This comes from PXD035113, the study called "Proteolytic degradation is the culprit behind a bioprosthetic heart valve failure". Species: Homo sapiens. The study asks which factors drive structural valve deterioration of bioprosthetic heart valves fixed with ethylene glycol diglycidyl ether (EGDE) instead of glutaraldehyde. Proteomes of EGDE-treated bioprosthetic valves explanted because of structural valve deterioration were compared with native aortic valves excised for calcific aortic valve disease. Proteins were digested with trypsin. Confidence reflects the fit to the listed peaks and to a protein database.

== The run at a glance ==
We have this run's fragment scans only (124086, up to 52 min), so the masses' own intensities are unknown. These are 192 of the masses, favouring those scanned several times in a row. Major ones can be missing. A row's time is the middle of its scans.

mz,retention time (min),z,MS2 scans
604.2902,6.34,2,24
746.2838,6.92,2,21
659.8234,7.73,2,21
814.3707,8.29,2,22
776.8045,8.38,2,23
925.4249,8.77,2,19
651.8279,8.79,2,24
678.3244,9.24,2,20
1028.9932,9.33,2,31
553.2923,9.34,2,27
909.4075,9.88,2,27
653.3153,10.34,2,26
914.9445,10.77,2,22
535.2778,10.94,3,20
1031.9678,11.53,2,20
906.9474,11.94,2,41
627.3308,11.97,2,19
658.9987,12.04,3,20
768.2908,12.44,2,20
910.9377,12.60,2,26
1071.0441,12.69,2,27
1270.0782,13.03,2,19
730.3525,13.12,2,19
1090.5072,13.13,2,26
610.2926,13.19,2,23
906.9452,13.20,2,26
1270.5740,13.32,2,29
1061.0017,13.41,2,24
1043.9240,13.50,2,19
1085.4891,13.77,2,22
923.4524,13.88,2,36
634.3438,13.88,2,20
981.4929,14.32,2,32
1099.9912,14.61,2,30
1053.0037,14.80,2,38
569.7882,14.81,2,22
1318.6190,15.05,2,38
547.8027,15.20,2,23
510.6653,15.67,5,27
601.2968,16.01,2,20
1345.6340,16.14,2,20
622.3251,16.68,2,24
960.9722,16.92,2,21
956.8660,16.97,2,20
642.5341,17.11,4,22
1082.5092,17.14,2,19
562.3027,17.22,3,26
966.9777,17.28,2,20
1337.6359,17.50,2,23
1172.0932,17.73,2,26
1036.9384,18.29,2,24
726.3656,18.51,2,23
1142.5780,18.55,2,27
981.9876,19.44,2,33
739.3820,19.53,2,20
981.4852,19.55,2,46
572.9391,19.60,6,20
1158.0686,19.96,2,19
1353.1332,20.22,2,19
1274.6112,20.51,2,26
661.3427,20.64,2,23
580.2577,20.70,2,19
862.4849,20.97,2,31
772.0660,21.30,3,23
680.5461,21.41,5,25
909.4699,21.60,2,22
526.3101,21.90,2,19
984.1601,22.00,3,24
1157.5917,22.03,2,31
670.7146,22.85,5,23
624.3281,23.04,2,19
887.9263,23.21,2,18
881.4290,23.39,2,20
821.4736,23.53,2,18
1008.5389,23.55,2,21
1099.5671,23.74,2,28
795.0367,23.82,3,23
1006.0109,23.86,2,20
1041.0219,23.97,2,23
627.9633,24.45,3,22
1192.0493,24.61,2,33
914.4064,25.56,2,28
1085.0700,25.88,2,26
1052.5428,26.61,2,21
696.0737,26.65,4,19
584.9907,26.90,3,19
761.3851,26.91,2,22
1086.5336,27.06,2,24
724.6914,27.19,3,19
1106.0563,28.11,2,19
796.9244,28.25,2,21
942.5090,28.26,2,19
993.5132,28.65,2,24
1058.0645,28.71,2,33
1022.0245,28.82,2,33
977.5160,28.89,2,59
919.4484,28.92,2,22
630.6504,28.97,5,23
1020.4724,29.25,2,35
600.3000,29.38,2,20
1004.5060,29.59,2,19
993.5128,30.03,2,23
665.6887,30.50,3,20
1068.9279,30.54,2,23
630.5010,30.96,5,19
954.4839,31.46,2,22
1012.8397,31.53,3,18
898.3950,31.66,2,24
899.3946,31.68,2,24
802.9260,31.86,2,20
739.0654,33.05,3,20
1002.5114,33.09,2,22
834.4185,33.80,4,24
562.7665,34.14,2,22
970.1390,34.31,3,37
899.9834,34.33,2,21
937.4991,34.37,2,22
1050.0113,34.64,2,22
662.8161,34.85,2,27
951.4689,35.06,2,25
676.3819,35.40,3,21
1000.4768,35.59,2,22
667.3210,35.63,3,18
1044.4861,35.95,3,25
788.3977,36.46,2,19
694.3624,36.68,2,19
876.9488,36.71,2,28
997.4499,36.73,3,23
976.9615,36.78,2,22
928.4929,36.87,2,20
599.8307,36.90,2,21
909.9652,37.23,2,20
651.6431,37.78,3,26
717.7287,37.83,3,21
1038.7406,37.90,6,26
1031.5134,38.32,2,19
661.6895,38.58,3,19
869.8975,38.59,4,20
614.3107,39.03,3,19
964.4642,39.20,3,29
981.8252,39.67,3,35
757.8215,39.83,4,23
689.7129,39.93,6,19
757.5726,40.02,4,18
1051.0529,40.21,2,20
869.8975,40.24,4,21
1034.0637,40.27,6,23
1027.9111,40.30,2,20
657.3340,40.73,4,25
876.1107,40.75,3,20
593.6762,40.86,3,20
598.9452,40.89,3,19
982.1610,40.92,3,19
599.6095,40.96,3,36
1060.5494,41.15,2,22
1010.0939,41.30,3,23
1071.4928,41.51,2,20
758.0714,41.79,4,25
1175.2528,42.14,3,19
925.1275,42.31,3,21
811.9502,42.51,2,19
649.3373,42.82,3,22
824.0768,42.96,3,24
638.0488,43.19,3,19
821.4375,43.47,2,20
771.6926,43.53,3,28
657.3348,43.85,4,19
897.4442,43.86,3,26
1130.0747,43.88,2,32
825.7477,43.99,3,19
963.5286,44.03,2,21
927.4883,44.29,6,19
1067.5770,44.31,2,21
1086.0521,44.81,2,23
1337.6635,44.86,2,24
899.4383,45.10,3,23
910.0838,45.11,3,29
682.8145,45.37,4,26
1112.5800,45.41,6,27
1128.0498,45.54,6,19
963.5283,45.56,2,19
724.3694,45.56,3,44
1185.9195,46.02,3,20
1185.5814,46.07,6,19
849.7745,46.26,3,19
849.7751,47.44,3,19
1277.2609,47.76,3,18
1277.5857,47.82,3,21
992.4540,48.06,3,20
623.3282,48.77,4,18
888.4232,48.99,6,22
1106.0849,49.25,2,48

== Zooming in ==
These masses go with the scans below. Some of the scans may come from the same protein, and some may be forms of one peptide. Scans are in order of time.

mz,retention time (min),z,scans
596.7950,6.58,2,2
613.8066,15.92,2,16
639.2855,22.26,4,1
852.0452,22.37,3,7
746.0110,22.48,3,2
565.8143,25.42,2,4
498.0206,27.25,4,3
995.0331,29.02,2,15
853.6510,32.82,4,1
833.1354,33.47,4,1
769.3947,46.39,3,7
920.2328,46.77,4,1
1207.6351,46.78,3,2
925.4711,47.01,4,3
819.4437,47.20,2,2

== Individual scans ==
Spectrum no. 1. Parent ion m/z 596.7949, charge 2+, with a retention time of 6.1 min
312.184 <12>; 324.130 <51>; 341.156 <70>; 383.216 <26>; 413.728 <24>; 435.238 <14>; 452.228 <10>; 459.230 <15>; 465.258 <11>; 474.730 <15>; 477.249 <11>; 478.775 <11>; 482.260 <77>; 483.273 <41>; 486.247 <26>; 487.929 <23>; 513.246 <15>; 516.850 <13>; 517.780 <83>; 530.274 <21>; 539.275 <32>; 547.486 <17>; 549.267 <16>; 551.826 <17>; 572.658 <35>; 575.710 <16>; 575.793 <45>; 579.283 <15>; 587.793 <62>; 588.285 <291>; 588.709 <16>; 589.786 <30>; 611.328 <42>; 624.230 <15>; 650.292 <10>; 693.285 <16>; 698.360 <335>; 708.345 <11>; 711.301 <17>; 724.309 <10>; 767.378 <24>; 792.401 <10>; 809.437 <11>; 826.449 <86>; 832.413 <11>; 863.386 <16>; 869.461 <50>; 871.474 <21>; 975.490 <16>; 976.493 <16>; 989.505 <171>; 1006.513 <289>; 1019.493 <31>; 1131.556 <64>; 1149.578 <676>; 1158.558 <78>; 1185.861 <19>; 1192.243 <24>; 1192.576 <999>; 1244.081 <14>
Proposed peptides:
#1 [Carbamyl]-DAHKSEVAHR | low, 55%
#2 DAHK[Carbamyl]SEVAHR | very low, 30%
The doubt is over which residue is modified.
Ions assigned, assuming the first: y_3 383.216; y_5 611.328; y_6 698.360; y_7 826.449; y_7++ 413.728; y_8++ 482.260; y_9++ 517.780; b_6 711.301; y_4-NH3 465.258; y_7-NH3 809.437; parent-H2O++ 587.793; parent-NH3++ 588.285

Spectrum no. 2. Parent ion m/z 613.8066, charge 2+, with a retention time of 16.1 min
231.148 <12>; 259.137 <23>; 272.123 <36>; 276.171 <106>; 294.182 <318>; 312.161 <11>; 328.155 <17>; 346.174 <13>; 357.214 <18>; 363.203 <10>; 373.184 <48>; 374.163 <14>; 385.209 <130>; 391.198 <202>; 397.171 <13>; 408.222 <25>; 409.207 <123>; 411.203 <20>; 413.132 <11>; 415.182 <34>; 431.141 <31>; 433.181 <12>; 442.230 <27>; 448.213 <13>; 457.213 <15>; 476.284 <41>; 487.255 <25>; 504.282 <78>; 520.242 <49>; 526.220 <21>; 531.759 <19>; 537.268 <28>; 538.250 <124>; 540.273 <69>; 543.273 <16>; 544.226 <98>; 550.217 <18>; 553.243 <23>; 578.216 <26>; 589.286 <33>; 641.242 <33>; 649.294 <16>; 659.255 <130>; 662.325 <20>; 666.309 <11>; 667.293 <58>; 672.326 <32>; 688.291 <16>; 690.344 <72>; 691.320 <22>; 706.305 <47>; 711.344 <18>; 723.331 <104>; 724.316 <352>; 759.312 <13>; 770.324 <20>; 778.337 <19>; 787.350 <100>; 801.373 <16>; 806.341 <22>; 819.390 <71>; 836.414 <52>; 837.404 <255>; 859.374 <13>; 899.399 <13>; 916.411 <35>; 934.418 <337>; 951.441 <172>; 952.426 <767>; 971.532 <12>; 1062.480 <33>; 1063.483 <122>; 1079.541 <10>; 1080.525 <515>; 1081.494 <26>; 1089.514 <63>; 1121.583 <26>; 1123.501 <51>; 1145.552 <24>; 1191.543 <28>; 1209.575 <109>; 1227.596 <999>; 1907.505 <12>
Proposed peptides:
#1 FKDLGEENFK | very high, 99%
Ions assigned: y_2 294.182; y_3 408.222; y_4 537.268; y_5 666.309; y_6 723.331; y_7 836.414; y_8 951.441; y_9 1079.541; y_9++ 540.273; b_2 276.171; b_3 391.198; b_4 504.282; b_6 690.344; b_7 819.390; y_4-NH3 520.242; y_6-NH3 706.305; y_8-NH3 934.418; y_9-NH3++ 531.759; b_3-H2O 373.184; b_4-NH3 487.255; b_7-H2O 801.373; b_8-NH3 916.411; b_9-H2O 1062.480; b_9-NH3 1063.483; a_3 363.203; a_4 476.284; internal KDL 357.214; internal DLGE 415.182

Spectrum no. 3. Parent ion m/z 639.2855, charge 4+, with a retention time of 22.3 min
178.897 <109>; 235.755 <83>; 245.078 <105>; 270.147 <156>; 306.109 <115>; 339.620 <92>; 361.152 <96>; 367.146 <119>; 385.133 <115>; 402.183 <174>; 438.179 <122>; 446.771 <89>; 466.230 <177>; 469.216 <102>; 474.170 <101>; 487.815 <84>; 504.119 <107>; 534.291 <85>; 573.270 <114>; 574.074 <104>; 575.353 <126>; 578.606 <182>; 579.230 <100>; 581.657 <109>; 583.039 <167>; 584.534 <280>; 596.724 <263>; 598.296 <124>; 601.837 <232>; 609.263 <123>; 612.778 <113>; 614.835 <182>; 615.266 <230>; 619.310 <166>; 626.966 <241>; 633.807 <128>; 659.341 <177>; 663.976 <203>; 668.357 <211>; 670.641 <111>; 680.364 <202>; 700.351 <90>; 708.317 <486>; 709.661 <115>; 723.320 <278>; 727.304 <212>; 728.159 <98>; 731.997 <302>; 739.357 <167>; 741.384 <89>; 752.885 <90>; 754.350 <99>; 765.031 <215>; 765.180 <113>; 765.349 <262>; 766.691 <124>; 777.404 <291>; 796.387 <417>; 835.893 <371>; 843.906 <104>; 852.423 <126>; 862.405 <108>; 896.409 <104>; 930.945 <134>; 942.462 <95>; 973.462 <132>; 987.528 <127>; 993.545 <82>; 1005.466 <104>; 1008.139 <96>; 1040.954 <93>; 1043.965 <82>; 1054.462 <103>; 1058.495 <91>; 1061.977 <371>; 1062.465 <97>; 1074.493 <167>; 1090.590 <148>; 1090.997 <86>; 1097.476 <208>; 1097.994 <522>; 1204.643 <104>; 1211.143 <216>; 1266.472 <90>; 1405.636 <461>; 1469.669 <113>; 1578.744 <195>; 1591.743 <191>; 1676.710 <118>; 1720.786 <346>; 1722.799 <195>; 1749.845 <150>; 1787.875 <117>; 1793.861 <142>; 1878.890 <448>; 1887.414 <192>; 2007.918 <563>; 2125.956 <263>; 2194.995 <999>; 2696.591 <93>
Proposed peptides:
#1 TC[Carbamidomethyl]VADESAENC[Carbamidomethyl]DKSLH[Carbamidomethyl]TLFGDK | moderate, 70%
#2 something unlisted | very low, 30%
Ions assigned: y_4 466.230; y_6 680.364; y_8 987.528; y_10++ 601.837; y_11++ 659.341; y_12++ 739.357; y_13 1591.743; y_13++ 796.387; y_14 1720.786; y_15++ 896.409; y_16 1878.890; y_16+++ 626.966; y_17 2007.918; y_18++ 1061.977; y_18+++ 708.317; y_19++ 1097.476; y_19+++ 731.997; y_20+++ 765.031; b_3 361.152; y_16-H2O++ 930.945

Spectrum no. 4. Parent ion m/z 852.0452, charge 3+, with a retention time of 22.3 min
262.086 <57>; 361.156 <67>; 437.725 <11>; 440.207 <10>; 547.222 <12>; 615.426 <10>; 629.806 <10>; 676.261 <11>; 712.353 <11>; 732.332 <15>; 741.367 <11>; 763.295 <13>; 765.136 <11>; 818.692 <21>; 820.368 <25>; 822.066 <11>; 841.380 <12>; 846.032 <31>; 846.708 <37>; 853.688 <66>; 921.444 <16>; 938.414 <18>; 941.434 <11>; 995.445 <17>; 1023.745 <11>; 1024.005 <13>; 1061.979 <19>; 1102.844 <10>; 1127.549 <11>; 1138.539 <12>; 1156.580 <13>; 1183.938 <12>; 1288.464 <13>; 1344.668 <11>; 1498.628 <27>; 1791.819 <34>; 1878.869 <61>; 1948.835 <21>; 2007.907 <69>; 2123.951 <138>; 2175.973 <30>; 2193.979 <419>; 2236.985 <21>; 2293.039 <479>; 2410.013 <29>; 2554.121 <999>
Proposed peptides:
#1 TC[Carbamidomethyl]VADESAENC[Carbamidomethyl]DKSLH[Carbamidomethyl]TLFGDK | very low, 25%
#2 TC[Carbamidomethyl]VADESAENC[Carbamidomethyl]DKSLHTLFGD[Carbamidomethyl]K | very low, 10%
#3 something unlisted | moderate, 65%
The doubt is over which residue is modified.
Ions assigned, assuming the first: y_7++ 437.725; y_15 1791.819; y_16 1878.869; y_17 2007.907; y_18++ 1061.979; y_19 2193.979; y_20 2293.039; b_2 262.086; b_3 361.156; b_5 547.222; b_6 676.261; b_7 763.295; y_17-H2O++ 995.445; y_19-H2O 2175.973; parent-H2O+++ 846.032; parent 2554.121

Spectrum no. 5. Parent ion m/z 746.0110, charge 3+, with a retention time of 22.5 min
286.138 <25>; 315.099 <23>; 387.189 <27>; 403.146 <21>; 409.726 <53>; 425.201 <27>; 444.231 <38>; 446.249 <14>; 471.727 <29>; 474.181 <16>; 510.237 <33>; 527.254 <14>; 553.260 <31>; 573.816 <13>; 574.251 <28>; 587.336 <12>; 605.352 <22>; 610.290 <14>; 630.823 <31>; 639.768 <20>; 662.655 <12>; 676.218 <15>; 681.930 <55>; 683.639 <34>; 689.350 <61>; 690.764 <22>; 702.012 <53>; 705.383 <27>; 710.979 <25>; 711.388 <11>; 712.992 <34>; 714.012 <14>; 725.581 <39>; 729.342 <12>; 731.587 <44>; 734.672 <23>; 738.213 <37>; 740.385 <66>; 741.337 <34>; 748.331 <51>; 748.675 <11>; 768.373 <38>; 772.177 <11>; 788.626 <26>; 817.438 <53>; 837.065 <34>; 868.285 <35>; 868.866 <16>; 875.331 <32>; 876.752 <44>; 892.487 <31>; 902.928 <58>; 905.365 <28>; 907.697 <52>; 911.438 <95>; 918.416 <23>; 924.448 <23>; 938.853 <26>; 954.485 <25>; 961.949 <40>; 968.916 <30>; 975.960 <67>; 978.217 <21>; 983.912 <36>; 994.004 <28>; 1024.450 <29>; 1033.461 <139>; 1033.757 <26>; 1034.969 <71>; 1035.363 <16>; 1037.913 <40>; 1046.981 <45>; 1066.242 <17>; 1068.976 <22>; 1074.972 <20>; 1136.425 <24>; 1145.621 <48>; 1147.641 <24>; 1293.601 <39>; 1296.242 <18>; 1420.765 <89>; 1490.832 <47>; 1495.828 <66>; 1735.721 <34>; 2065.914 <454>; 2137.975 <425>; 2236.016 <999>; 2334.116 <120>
Proposed peptides:
#1 VADESAENC[Carbamidomethyl]DKSLHTLFGDK | low, 50%
#2 something unlisted | low, 50%
Ions assigned: y_10 1145.621; y_11++ 630.823; y_16++ 911.438; y_17++ 975.960; y_18 2065.914; y_18++ 1033.461; y_19++ 1068.976; y_19+++ 712.992; b_3 286.138; y_16-NH3++ 902.928; y_18-H2O++ 1024.450; parent 2236.016

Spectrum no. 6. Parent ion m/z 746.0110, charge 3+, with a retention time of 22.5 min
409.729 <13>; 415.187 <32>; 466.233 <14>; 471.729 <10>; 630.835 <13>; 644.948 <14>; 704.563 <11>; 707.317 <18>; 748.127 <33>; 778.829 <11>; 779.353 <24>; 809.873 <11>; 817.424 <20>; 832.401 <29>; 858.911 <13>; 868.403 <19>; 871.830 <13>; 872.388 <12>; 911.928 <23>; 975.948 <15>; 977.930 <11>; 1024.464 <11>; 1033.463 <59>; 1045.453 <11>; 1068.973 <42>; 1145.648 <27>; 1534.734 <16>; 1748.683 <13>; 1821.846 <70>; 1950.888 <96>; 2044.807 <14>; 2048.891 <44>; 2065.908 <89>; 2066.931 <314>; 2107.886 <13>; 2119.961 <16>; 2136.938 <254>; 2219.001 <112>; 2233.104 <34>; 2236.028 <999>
Proposed peptides:
#1 VADESAENC[Carbamidomethyl]DKSLHTLFGDK | very high, 99%
Ions assigned: y_4 466.233; y_7 817.424; y_10 1145.648; y_11++ 630.835; y_13 1534.734; y_14++ 832.401; y_16 1821.846; y_17 1950.888; y_17++ 975.948; y_18 2065.908; y_18++ 1033.463; y_19 2136.938; y_19++ 1068.973; b_4 415.187; b_14++ 778.829; b_19++ 1045.453; y_15-H2O++ 858.911; y_18-NH3 2048.891; y_18-H2O++ 1024.464; y_19-NH3 2119.961; parent 2236.028

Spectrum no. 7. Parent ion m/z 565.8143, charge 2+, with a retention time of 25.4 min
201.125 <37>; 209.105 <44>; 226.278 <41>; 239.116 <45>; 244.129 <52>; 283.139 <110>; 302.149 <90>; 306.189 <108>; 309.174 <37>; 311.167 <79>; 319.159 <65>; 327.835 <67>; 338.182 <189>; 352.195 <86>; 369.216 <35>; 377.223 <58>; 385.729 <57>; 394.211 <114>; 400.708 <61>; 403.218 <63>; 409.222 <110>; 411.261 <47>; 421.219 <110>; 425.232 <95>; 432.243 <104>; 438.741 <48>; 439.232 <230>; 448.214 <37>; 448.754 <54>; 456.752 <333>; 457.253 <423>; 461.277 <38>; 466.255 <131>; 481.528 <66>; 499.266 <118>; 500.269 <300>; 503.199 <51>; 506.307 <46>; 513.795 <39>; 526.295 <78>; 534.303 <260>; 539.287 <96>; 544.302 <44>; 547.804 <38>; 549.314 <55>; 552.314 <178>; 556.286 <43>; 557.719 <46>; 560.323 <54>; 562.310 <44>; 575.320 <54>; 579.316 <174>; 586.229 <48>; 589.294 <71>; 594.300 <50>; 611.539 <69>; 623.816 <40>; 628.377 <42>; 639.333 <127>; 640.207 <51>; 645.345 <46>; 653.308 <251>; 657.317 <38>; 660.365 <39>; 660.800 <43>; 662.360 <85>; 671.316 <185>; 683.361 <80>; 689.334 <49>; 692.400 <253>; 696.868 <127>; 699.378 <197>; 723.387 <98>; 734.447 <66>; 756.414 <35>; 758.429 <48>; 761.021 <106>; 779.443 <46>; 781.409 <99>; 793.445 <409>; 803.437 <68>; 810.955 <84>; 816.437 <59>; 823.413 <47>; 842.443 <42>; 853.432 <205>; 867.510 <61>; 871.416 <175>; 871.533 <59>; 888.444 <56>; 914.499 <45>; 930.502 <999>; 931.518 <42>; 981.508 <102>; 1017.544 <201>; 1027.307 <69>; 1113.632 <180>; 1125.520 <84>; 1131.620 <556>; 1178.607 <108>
Proposed peptides:
#1 SLHTLFGDKL | very high, 99%
Ions assigned: y_4 432.243; y_5 579.316; y_6 692.400; y_7 793.445; y_8 930.502; b_2 201.125; b_3 338.182; b_4 439.232; b_5 552.314; b_6 699.378; b_7 756.414; b_8 871.416; b_9++ 500.269; y_8-H2O++ 456.752; b_4-H2O 421.219; b_5-H2O 534.303; b_8-H2O 853.432; b_9-H2O 981.508; internal LHT 352.195; internal HTLF 499.266

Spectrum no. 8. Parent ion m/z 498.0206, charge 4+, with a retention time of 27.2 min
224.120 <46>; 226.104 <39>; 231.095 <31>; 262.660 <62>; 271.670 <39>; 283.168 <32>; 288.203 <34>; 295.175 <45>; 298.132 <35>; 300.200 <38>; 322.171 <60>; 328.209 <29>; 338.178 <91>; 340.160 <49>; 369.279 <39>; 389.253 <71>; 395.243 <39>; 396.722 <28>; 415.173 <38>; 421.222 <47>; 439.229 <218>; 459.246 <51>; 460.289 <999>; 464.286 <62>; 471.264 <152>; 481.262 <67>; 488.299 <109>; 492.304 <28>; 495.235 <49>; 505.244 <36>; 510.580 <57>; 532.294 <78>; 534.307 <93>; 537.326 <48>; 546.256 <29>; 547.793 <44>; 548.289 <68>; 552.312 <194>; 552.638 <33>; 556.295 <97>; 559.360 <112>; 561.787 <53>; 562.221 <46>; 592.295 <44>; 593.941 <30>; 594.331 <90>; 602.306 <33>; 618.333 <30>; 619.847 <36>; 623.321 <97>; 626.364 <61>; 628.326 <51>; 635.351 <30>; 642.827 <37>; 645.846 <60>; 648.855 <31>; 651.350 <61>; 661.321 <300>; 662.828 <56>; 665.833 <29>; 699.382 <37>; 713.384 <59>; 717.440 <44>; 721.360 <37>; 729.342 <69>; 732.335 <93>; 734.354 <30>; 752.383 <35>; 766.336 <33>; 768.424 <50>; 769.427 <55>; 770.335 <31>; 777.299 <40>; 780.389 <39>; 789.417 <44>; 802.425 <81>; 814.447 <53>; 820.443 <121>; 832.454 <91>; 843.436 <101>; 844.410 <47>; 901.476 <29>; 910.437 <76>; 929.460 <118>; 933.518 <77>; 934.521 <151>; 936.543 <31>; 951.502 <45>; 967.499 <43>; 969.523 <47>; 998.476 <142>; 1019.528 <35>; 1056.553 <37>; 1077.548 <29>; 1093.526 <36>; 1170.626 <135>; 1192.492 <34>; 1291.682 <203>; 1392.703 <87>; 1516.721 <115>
Proposed peptides:
#1 SLHTLFGD[Carbamidomethyl]KLC[Carbamidomethyl]TVATLR | low, 40%
#2 SLHTLFGDK[Carbamidomethyl]LC[Carbamidomethyl]TVATLR | very low, 30%
#3 something unlisted | very low, 30%
The doubt is over which residue is modified.
Ions assigned, assuming the first: y_2 288.203; y_3 389.253; y_4 460.289; y_5 559.360; y_7 820.443; y_8 933.518; y_11++ 645.846; y_16++ 951.502; b_3 338.178; b_4 439.229; b_5 552.312; b_6 699.382; b_9 1056.553; y_5-NH3++ 271.670; y_7-H2O 802.425; b_4-H2O 421.222; b_5-H2O 534.307; b_8-H2O 910.437; internal FGD[Carbamidomethyl]K 505.244

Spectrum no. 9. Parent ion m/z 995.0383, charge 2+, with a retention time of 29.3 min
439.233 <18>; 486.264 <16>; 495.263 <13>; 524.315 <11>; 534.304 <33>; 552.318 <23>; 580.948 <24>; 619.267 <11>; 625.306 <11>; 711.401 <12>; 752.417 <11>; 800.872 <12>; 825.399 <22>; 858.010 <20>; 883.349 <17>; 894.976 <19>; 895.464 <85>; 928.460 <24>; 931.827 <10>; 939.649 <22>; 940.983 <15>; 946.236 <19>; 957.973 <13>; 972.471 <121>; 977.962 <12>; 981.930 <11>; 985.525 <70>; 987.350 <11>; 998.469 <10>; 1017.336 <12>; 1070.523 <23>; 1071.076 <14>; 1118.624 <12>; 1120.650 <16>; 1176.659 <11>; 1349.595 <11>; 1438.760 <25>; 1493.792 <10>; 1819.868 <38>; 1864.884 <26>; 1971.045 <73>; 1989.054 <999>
Proposed peptides:
#1 SLHTLFGDK[Carbamidomethyl]LC[Carbamidomethyl]TVATLR | very low, 20%
#2 SLHTLFGD[Carbamidomethyl]KLC[Carbamidomethyl]TVATLR | very low, 10%
#3 something unlisted | moderate, 70%
The doubt is over which residue is modified.
Ions assigned, assuming the first: y_9 1118.624; y_15++ 894.976; b_4 439.233; b_5 552.318; b_5-H2O 534.304; a_5 524.315; parent 1989.054

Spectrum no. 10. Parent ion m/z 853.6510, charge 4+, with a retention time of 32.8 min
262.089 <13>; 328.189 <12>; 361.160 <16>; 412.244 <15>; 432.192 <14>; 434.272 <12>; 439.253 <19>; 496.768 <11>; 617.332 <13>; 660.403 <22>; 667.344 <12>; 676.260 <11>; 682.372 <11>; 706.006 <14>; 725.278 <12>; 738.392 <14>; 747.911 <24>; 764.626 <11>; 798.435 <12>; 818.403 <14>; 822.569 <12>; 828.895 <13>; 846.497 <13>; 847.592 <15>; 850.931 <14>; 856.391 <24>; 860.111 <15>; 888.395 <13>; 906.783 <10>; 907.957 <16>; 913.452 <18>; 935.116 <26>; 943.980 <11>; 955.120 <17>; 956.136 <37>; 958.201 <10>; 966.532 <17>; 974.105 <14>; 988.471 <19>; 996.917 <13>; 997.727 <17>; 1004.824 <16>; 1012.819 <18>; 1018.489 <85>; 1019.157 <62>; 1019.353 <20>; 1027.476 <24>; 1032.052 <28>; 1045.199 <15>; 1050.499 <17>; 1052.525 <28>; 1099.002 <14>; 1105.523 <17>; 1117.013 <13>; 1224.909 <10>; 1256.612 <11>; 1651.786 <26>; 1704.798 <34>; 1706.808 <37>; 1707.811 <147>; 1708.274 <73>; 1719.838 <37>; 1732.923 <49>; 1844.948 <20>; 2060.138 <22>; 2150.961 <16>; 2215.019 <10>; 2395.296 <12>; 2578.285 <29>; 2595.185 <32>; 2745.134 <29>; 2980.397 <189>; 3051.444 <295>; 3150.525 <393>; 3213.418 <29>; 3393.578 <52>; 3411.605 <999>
Proposed peptides:
#1 TC[Carbamidomethyl]VADESAENC[Carbamidomethyl]DKSLHTLFGDKLC[Carbamidomethyl]TVATLR | high, 90%
Ions assigned: y_6 660.403; y_11++ 617.332; y_17++ 966.532; y_18 2060.138; y_22 2578.285; y_22+++ 860.111; y_26 2980.397; y_27 3051.444; y_28 3150.525; b_2 262.089; b_3 361.160; b_4 432.192; b_6 676.260; y_13-H2O++ 738.392; parent 3411.605

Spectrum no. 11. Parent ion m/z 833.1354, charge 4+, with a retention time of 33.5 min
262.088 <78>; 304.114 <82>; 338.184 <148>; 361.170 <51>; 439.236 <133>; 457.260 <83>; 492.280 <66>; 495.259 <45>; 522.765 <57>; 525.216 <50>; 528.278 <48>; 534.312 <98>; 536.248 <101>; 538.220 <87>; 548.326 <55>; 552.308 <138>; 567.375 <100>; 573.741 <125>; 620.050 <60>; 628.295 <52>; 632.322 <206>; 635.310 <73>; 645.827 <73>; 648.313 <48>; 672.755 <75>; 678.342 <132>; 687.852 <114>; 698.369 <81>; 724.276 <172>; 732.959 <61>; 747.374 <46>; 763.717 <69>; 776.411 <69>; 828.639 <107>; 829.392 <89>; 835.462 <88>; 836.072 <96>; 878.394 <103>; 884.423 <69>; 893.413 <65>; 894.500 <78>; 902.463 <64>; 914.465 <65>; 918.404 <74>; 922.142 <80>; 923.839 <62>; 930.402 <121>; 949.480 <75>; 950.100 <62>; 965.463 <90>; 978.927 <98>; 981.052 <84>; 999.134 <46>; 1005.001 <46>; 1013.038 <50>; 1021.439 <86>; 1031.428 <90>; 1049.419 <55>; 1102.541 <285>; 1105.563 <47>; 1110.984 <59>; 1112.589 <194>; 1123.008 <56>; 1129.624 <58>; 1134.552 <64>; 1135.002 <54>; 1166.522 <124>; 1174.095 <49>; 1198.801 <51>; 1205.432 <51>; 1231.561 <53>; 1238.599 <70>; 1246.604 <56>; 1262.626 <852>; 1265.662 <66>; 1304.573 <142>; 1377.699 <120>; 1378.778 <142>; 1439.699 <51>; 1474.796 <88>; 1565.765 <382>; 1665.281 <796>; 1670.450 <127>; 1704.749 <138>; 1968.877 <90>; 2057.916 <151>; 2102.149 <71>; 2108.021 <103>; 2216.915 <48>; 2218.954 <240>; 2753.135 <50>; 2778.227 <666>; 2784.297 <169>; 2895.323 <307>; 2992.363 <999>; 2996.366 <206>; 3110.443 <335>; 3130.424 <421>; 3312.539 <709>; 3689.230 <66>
Proposed peptides:
#1 SLHTLFGDKLC[Carbamidomethyl]T[Dehydrated]VATLRETYGEMADC[Carbamidomethyl]C[Carbamidomethyl]AK | very low, 15%
#2 SLHTLFGD[Dehydrated]KLC[Carbamidomethyl]TVATLRETYGEMADC[Carbamidomethyl]C[Carbamidomethyl]AK | very low, 15%
#3 something unlisted | moderate, 70%
The doubt is over which residue is modified.
Ions assigned, assuming the first: y_4 538.220; y_6 724.276; y_18 2057.916; y_24 2778.227; y_26 2992.363; b_3 338.184; b_4 439.236; b_5 552.308; b_10 1112.589; b_12++ 678.342; b_18++ 1013.038; b_20+++ 763.717; y_17-H2O++ 978.927; b_5-H2O 534.312; parent-H2O++++ 828.639; parent++ 1665.281

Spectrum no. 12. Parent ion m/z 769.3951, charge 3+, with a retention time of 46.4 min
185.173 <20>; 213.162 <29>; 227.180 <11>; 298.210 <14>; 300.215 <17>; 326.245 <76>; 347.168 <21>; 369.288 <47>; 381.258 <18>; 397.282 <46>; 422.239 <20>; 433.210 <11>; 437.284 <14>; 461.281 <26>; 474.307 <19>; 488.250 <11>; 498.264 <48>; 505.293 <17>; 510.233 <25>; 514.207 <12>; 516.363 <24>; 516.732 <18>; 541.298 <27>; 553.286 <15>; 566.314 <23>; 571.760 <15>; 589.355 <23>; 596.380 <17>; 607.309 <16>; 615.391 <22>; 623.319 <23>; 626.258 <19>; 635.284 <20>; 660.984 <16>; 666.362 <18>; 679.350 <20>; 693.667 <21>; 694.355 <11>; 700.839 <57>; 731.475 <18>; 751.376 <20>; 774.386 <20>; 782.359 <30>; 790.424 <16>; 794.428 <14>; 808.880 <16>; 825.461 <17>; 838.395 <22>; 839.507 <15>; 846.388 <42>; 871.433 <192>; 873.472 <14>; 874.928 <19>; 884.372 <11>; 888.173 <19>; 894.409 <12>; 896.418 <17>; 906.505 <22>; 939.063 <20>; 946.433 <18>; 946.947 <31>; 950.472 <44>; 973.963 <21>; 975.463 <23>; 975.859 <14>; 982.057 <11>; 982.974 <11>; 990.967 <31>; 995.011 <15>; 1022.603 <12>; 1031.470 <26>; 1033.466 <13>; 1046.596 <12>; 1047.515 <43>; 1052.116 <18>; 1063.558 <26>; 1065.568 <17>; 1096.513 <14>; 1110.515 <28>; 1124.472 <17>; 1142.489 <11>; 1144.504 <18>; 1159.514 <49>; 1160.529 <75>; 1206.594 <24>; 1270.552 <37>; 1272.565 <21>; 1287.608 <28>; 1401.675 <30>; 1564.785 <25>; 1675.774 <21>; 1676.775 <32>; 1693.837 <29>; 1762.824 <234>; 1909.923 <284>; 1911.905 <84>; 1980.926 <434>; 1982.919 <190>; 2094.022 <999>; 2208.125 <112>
Proposed peptides:
#1 VLIAFAQYLQQC[Carbamidomethyl]PFEDHVK | very high, 99%
Ions assigned: y_4 498.264; y_6 774.386; y_7 871.433; y_8 1031.470; y_9 1159.514; y_11++ 700.839; y_12++ 782.359; y_13++ 846.388; y_14 1762.824; y_15 1909.923; y_16 1980.926; y_16++ 990.967; y_16+++ 660.984; y_17 2094.022; y_17++ 1047.515; b_2 213.162; b_3 326.245; b_4 397.282; b_6 615.391; b_8 906.505; y_9-NH3 1142.489; y_9-NH3++ 571.760; y_10-NH3 1270.552; y_10-H2O++ 635.284; y_15-H2O++ 946.433; y_15-NH3++ 946.947; a_4 369.288; internal FAQY 510.233; internal QQC[Carbamidomethyl]P 514.207; internal PFEDH 626.258

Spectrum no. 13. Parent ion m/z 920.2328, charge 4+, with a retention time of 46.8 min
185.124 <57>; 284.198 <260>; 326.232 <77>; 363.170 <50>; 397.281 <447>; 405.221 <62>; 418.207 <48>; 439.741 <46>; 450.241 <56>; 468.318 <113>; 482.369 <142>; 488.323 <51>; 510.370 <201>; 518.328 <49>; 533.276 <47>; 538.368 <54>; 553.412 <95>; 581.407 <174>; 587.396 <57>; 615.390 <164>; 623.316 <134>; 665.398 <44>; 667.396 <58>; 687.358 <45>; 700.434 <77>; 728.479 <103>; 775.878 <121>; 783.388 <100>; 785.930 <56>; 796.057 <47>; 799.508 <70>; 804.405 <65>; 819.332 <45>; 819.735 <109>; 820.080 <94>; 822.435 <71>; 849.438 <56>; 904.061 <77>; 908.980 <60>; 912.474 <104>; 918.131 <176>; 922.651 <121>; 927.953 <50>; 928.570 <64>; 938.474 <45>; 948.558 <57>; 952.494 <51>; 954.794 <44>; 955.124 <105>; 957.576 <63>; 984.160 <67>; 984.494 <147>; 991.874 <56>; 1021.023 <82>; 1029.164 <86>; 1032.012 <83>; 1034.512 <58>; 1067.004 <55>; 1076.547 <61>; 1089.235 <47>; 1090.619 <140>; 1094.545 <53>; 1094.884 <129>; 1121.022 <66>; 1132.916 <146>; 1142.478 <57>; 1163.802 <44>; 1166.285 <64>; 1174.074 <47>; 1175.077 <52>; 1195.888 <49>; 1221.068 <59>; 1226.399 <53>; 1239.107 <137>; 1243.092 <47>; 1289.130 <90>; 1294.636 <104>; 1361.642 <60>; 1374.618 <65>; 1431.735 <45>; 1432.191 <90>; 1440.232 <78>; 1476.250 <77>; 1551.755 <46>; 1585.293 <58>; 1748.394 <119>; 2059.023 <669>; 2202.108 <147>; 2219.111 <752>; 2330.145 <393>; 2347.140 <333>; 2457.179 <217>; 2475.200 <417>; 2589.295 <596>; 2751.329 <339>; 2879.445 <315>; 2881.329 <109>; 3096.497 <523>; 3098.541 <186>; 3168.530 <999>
Proposed peptides:
#1 ALVLIAFAQYLQQC[Carbamidomethyl]PFEDHVKLVNEVTE[Carbamidomethyl]FAK | very low, 15%
#2 ALVLIAFAQYLQQC[Carbamidomethyl]PFEDH[Carbamidomethyl]VKLVNEVTEFAK | very low, 10%
#3 ALVLIAFAQYLQQC[Carbamidomethyl]PFEDHVK[Carbamidomethyl]LVNEVTEFAK | very low, 5%
#4 something unlisted | moderate, 70%
The doubt is over which residue is modified.
Ions assigned, assuming the first: y_13++ 785.930; y_17 2059.023; y_18 2219.111; y_19 2347.140; y_19++ 1174.074; y_20 2475.200; y_21++ 1294.636; y_22 2751.329; y_23 2879.445; y_23++ 1440.232; y_24+++ 984.160; y_26 3168.530; y_27+++ 1094.545; y_28++++ 849.438; b_3 284.198; b_4 397.281; b_5 510.370; b_6 581.407; b_7 728.479; b_8 799.508; b_10 1090.619; y_4-H2O 533.276; y_9-NH3 1076.547; y_17-H2O++ 1021.023; y_19-NH3 2330.145; y_20-H2O 2457.179; a_5 482.369; internal AFAQ 418.207; y_24+++ iso1 984.494; y_27+++ iso1 1094.884

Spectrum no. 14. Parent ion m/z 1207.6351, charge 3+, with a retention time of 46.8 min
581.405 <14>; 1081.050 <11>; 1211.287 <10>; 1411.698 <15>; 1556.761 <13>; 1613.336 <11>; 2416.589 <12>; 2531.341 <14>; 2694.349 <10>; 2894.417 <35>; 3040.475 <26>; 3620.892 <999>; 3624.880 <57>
Proposed peptides:
#1 ALVLIAFAQYLQQC[Carbamidomethyl]PFEDHVKLVNEVTEFAK | low, 60%
#2 something unlisted | low, 40%
Ions assigned: y_22 2694.349; y_23++ 1411.698; y_25 3040.475; b_6 581.405; parent 3620.892

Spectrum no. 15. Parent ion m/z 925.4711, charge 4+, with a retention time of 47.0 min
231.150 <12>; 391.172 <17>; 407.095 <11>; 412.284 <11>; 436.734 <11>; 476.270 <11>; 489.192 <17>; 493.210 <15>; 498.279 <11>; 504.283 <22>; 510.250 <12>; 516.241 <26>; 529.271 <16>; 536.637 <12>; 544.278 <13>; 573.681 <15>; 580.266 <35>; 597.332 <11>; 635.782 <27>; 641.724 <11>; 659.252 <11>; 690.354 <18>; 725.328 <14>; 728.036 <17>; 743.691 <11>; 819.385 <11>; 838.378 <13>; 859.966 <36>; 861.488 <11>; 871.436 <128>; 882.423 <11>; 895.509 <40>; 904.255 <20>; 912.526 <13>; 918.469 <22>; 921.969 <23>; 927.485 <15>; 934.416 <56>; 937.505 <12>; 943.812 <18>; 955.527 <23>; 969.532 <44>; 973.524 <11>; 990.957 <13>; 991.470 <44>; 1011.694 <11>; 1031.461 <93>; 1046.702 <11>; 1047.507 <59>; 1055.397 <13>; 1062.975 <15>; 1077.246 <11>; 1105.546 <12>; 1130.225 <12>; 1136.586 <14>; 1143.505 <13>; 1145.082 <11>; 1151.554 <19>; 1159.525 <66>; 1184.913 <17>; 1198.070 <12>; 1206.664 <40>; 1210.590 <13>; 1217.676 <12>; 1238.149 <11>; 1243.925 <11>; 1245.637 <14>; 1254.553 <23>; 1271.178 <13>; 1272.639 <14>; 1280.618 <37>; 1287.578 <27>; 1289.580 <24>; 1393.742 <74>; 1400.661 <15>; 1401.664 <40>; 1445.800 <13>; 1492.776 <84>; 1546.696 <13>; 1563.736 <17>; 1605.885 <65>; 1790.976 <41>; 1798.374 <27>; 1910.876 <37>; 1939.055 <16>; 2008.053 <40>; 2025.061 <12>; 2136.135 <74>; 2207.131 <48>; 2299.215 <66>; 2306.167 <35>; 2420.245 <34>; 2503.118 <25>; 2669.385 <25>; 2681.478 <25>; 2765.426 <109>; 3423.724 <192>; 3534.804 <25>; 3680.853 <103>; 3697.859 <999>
Relative to scan 12, the neutral mass is about 1392.69 Da heavier. Shared peaks include scan 12's y_7, y_8, y_9, y_16++ and y_17++. Moved by the same mass: scan 12's b_6 to 2008.053 (b_18 here), b_8 to 2299.215 (b_20 here).
Proposed peptides:
#1 FKDLGEEN[Deamidated]FKALVLIAFAQYLQQC[Carbamidomethyl]PFEDHVK | very high, 99%
Ions assigned: y_7 871.436; y_8 1031.461; y_8++ 516.241; y_9 1159.525; y_9++ 580.266; y_10 1287.578; y_11 1400.661; y_12 1563.736; y_16++ 990.957; y_17++ 1047.507; y_18 2207.131; y_19 2306.167; y_21++ 1245.637; y_23 2765.426; y_29 3423.724; b_4 504.283; b_6 690.354; b_7 819.385; b_8 934.416; b_11 1280.618; b_13 1492.776; b_15++ 859.966; b_16+++ 597.332; b_18 2008.053; b_19 2136.135; b_20 2299.215; b_21++ 1206.664; b_30+++ 1184.913; y_10-NH3++ 635.782; y_12-NH3 1546.696; y_19-NH3++ 1145.082; b_5-NH3 544.278; b_30-H2O 3534.804; internal PFEDHV 725.328

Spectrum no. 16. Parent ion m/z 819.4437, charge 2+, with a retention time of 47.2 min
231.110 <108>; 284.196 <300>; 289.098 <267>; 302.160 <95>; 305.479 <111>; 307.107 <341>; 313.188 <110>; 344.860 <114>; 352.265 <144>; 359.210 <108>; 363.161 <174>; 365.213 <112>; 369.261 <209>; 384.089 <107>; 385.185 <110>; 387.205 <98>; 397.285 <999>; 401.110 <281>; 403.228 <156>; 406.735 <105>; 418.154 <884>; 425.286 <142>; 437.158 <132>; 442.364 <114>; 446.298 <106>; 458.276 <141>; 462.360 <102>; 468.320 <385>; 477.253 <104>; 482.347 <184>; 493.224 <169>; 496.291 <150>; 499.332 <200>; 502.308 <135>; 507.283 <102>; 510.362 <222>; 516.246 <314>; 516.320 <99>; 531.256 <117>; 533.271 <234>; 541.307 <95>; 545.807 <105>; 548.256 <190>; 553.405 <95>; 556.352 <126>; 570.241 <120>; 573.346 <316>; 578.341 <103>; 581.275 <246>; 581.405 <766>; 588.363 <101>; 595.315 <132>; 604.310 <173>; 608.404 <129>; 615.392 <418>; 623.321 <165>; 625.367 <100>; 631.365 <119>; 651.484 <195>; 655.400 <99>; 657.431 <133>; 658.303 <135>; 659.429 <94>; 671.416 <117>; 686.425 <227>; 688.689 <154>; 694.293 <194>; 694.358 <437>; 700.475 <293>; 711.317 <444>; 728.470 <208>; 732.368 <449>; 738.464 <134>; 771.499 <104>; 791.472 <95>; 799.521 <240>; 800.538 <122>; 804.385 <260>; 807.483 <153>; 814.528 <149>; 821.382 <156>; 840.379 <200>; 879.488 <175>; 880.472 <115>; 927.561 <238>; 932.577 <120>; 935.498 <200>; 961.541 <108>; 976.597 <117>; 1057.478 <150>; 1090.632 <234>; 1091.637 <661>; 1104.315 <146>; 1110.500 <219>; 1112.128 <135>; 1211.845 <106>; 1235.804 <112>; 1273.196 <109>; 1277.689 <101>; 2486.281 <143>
Proposed peptides:
#1 ALVLIAFAQYLQQC[Carbamidomethyl] | very high, 99%
Ions assigned: y_2 307.107; y_4 548.256; y_5 711.317; y_8 1057.478; b_3 284.196; b_4 397.285; b_5 510.362; b_6 581.405; b_7 728.470; b_8 799.521; b_9 927.561; b_10 1090.632; y_2-H2O 289.098; y_5-NH3 694.293; a_6 553.405; a_7 700.475; internal QYLQ 533.271

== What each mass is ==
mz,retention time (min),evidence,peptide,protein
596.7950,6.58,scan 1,[Carbamyl]-DAHKSEVAHR (site uncertain),ALB
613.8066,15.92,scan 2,FKDLGEENFK,ALB
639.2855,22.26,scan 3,TC[Carbamidomethyl]VADESAENC[Carbamidomethyl]DKSLH[Carbamidomethyl]TLFGDK (uncertain),"ALB, if the peptide is right"
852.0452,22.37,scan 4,TC[Carbamidomethyl]VADESAENC[Carbamidomethyl]DKSLH[Carbamidomethyl]TLFGDK (only a guess),"ALB, if the peptide is right"
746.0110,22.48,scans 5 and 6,VADESAENC[Carbamidomethyl]DKSLHTLFGDK,ALB
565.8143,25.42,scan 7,SLHTLFGDKL,ALB
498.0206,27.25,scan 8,SLHTLFGD[Carbamidomethyl]KLC[Carbamidomethyl]TVATLR (only a guess),"ALB, if the peptide is right"
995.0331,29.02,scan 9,SLHTLFGDK[Carbamidomethyl]LC[Carbamidomethyl]TVATLR (only a guess),"ALB, if the peptide is right"
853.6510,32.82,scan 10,TC[Carbamidomethyl]VADESAENC[Carbamidomethyl]DKSLHTLFGDKLC[Carbamidomethyl]TVATLR,ALB
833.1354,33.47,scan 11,SLHTLFGDKLC[Carbamidomethyl]T[Dehydrated]VATLRETYGEMADC[Carbamidomethyl]C[Carbamidomethyl]AK (only a guess),"ALB, if the peptide is right"
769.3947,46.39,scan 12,VLIAFAQYLQQC[Carbamidomethyl]PFEDHVK,ALB
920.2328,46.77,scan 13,ALVLIAFAQYLQQC[Carbamidomethyl]PFEDHVKLVNEVTE[Carbamidomethyl]FAK (only a guess),"ALB, if the peptide is right"
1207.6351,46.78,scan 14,ALVLIAFAQYLQQC[Carbamidomethyl]PFEDHVKLVNEVTEFAK (uncertain),"ALB, if the peptide is right"
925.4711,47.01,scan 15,FKDLGEEN[Deamidated]FKALVLIAFAQYLQQC[Carbamidomethyl]PFEDHVK,ALB
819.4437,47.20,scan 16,ALVLIAFAQYLQQC[Carbamidomethyl],ALB

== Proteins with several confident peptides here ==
- Scans 1, 2, 6, 7, 10, 12, 15 and 16: 8 peptides of Albumin (ALB, P02768). These scans cover residues 25-65 and 76-105 of its 609 residues. Scans 3, 4, 5, 8, 9, 11, 13 and 14 may belong here too.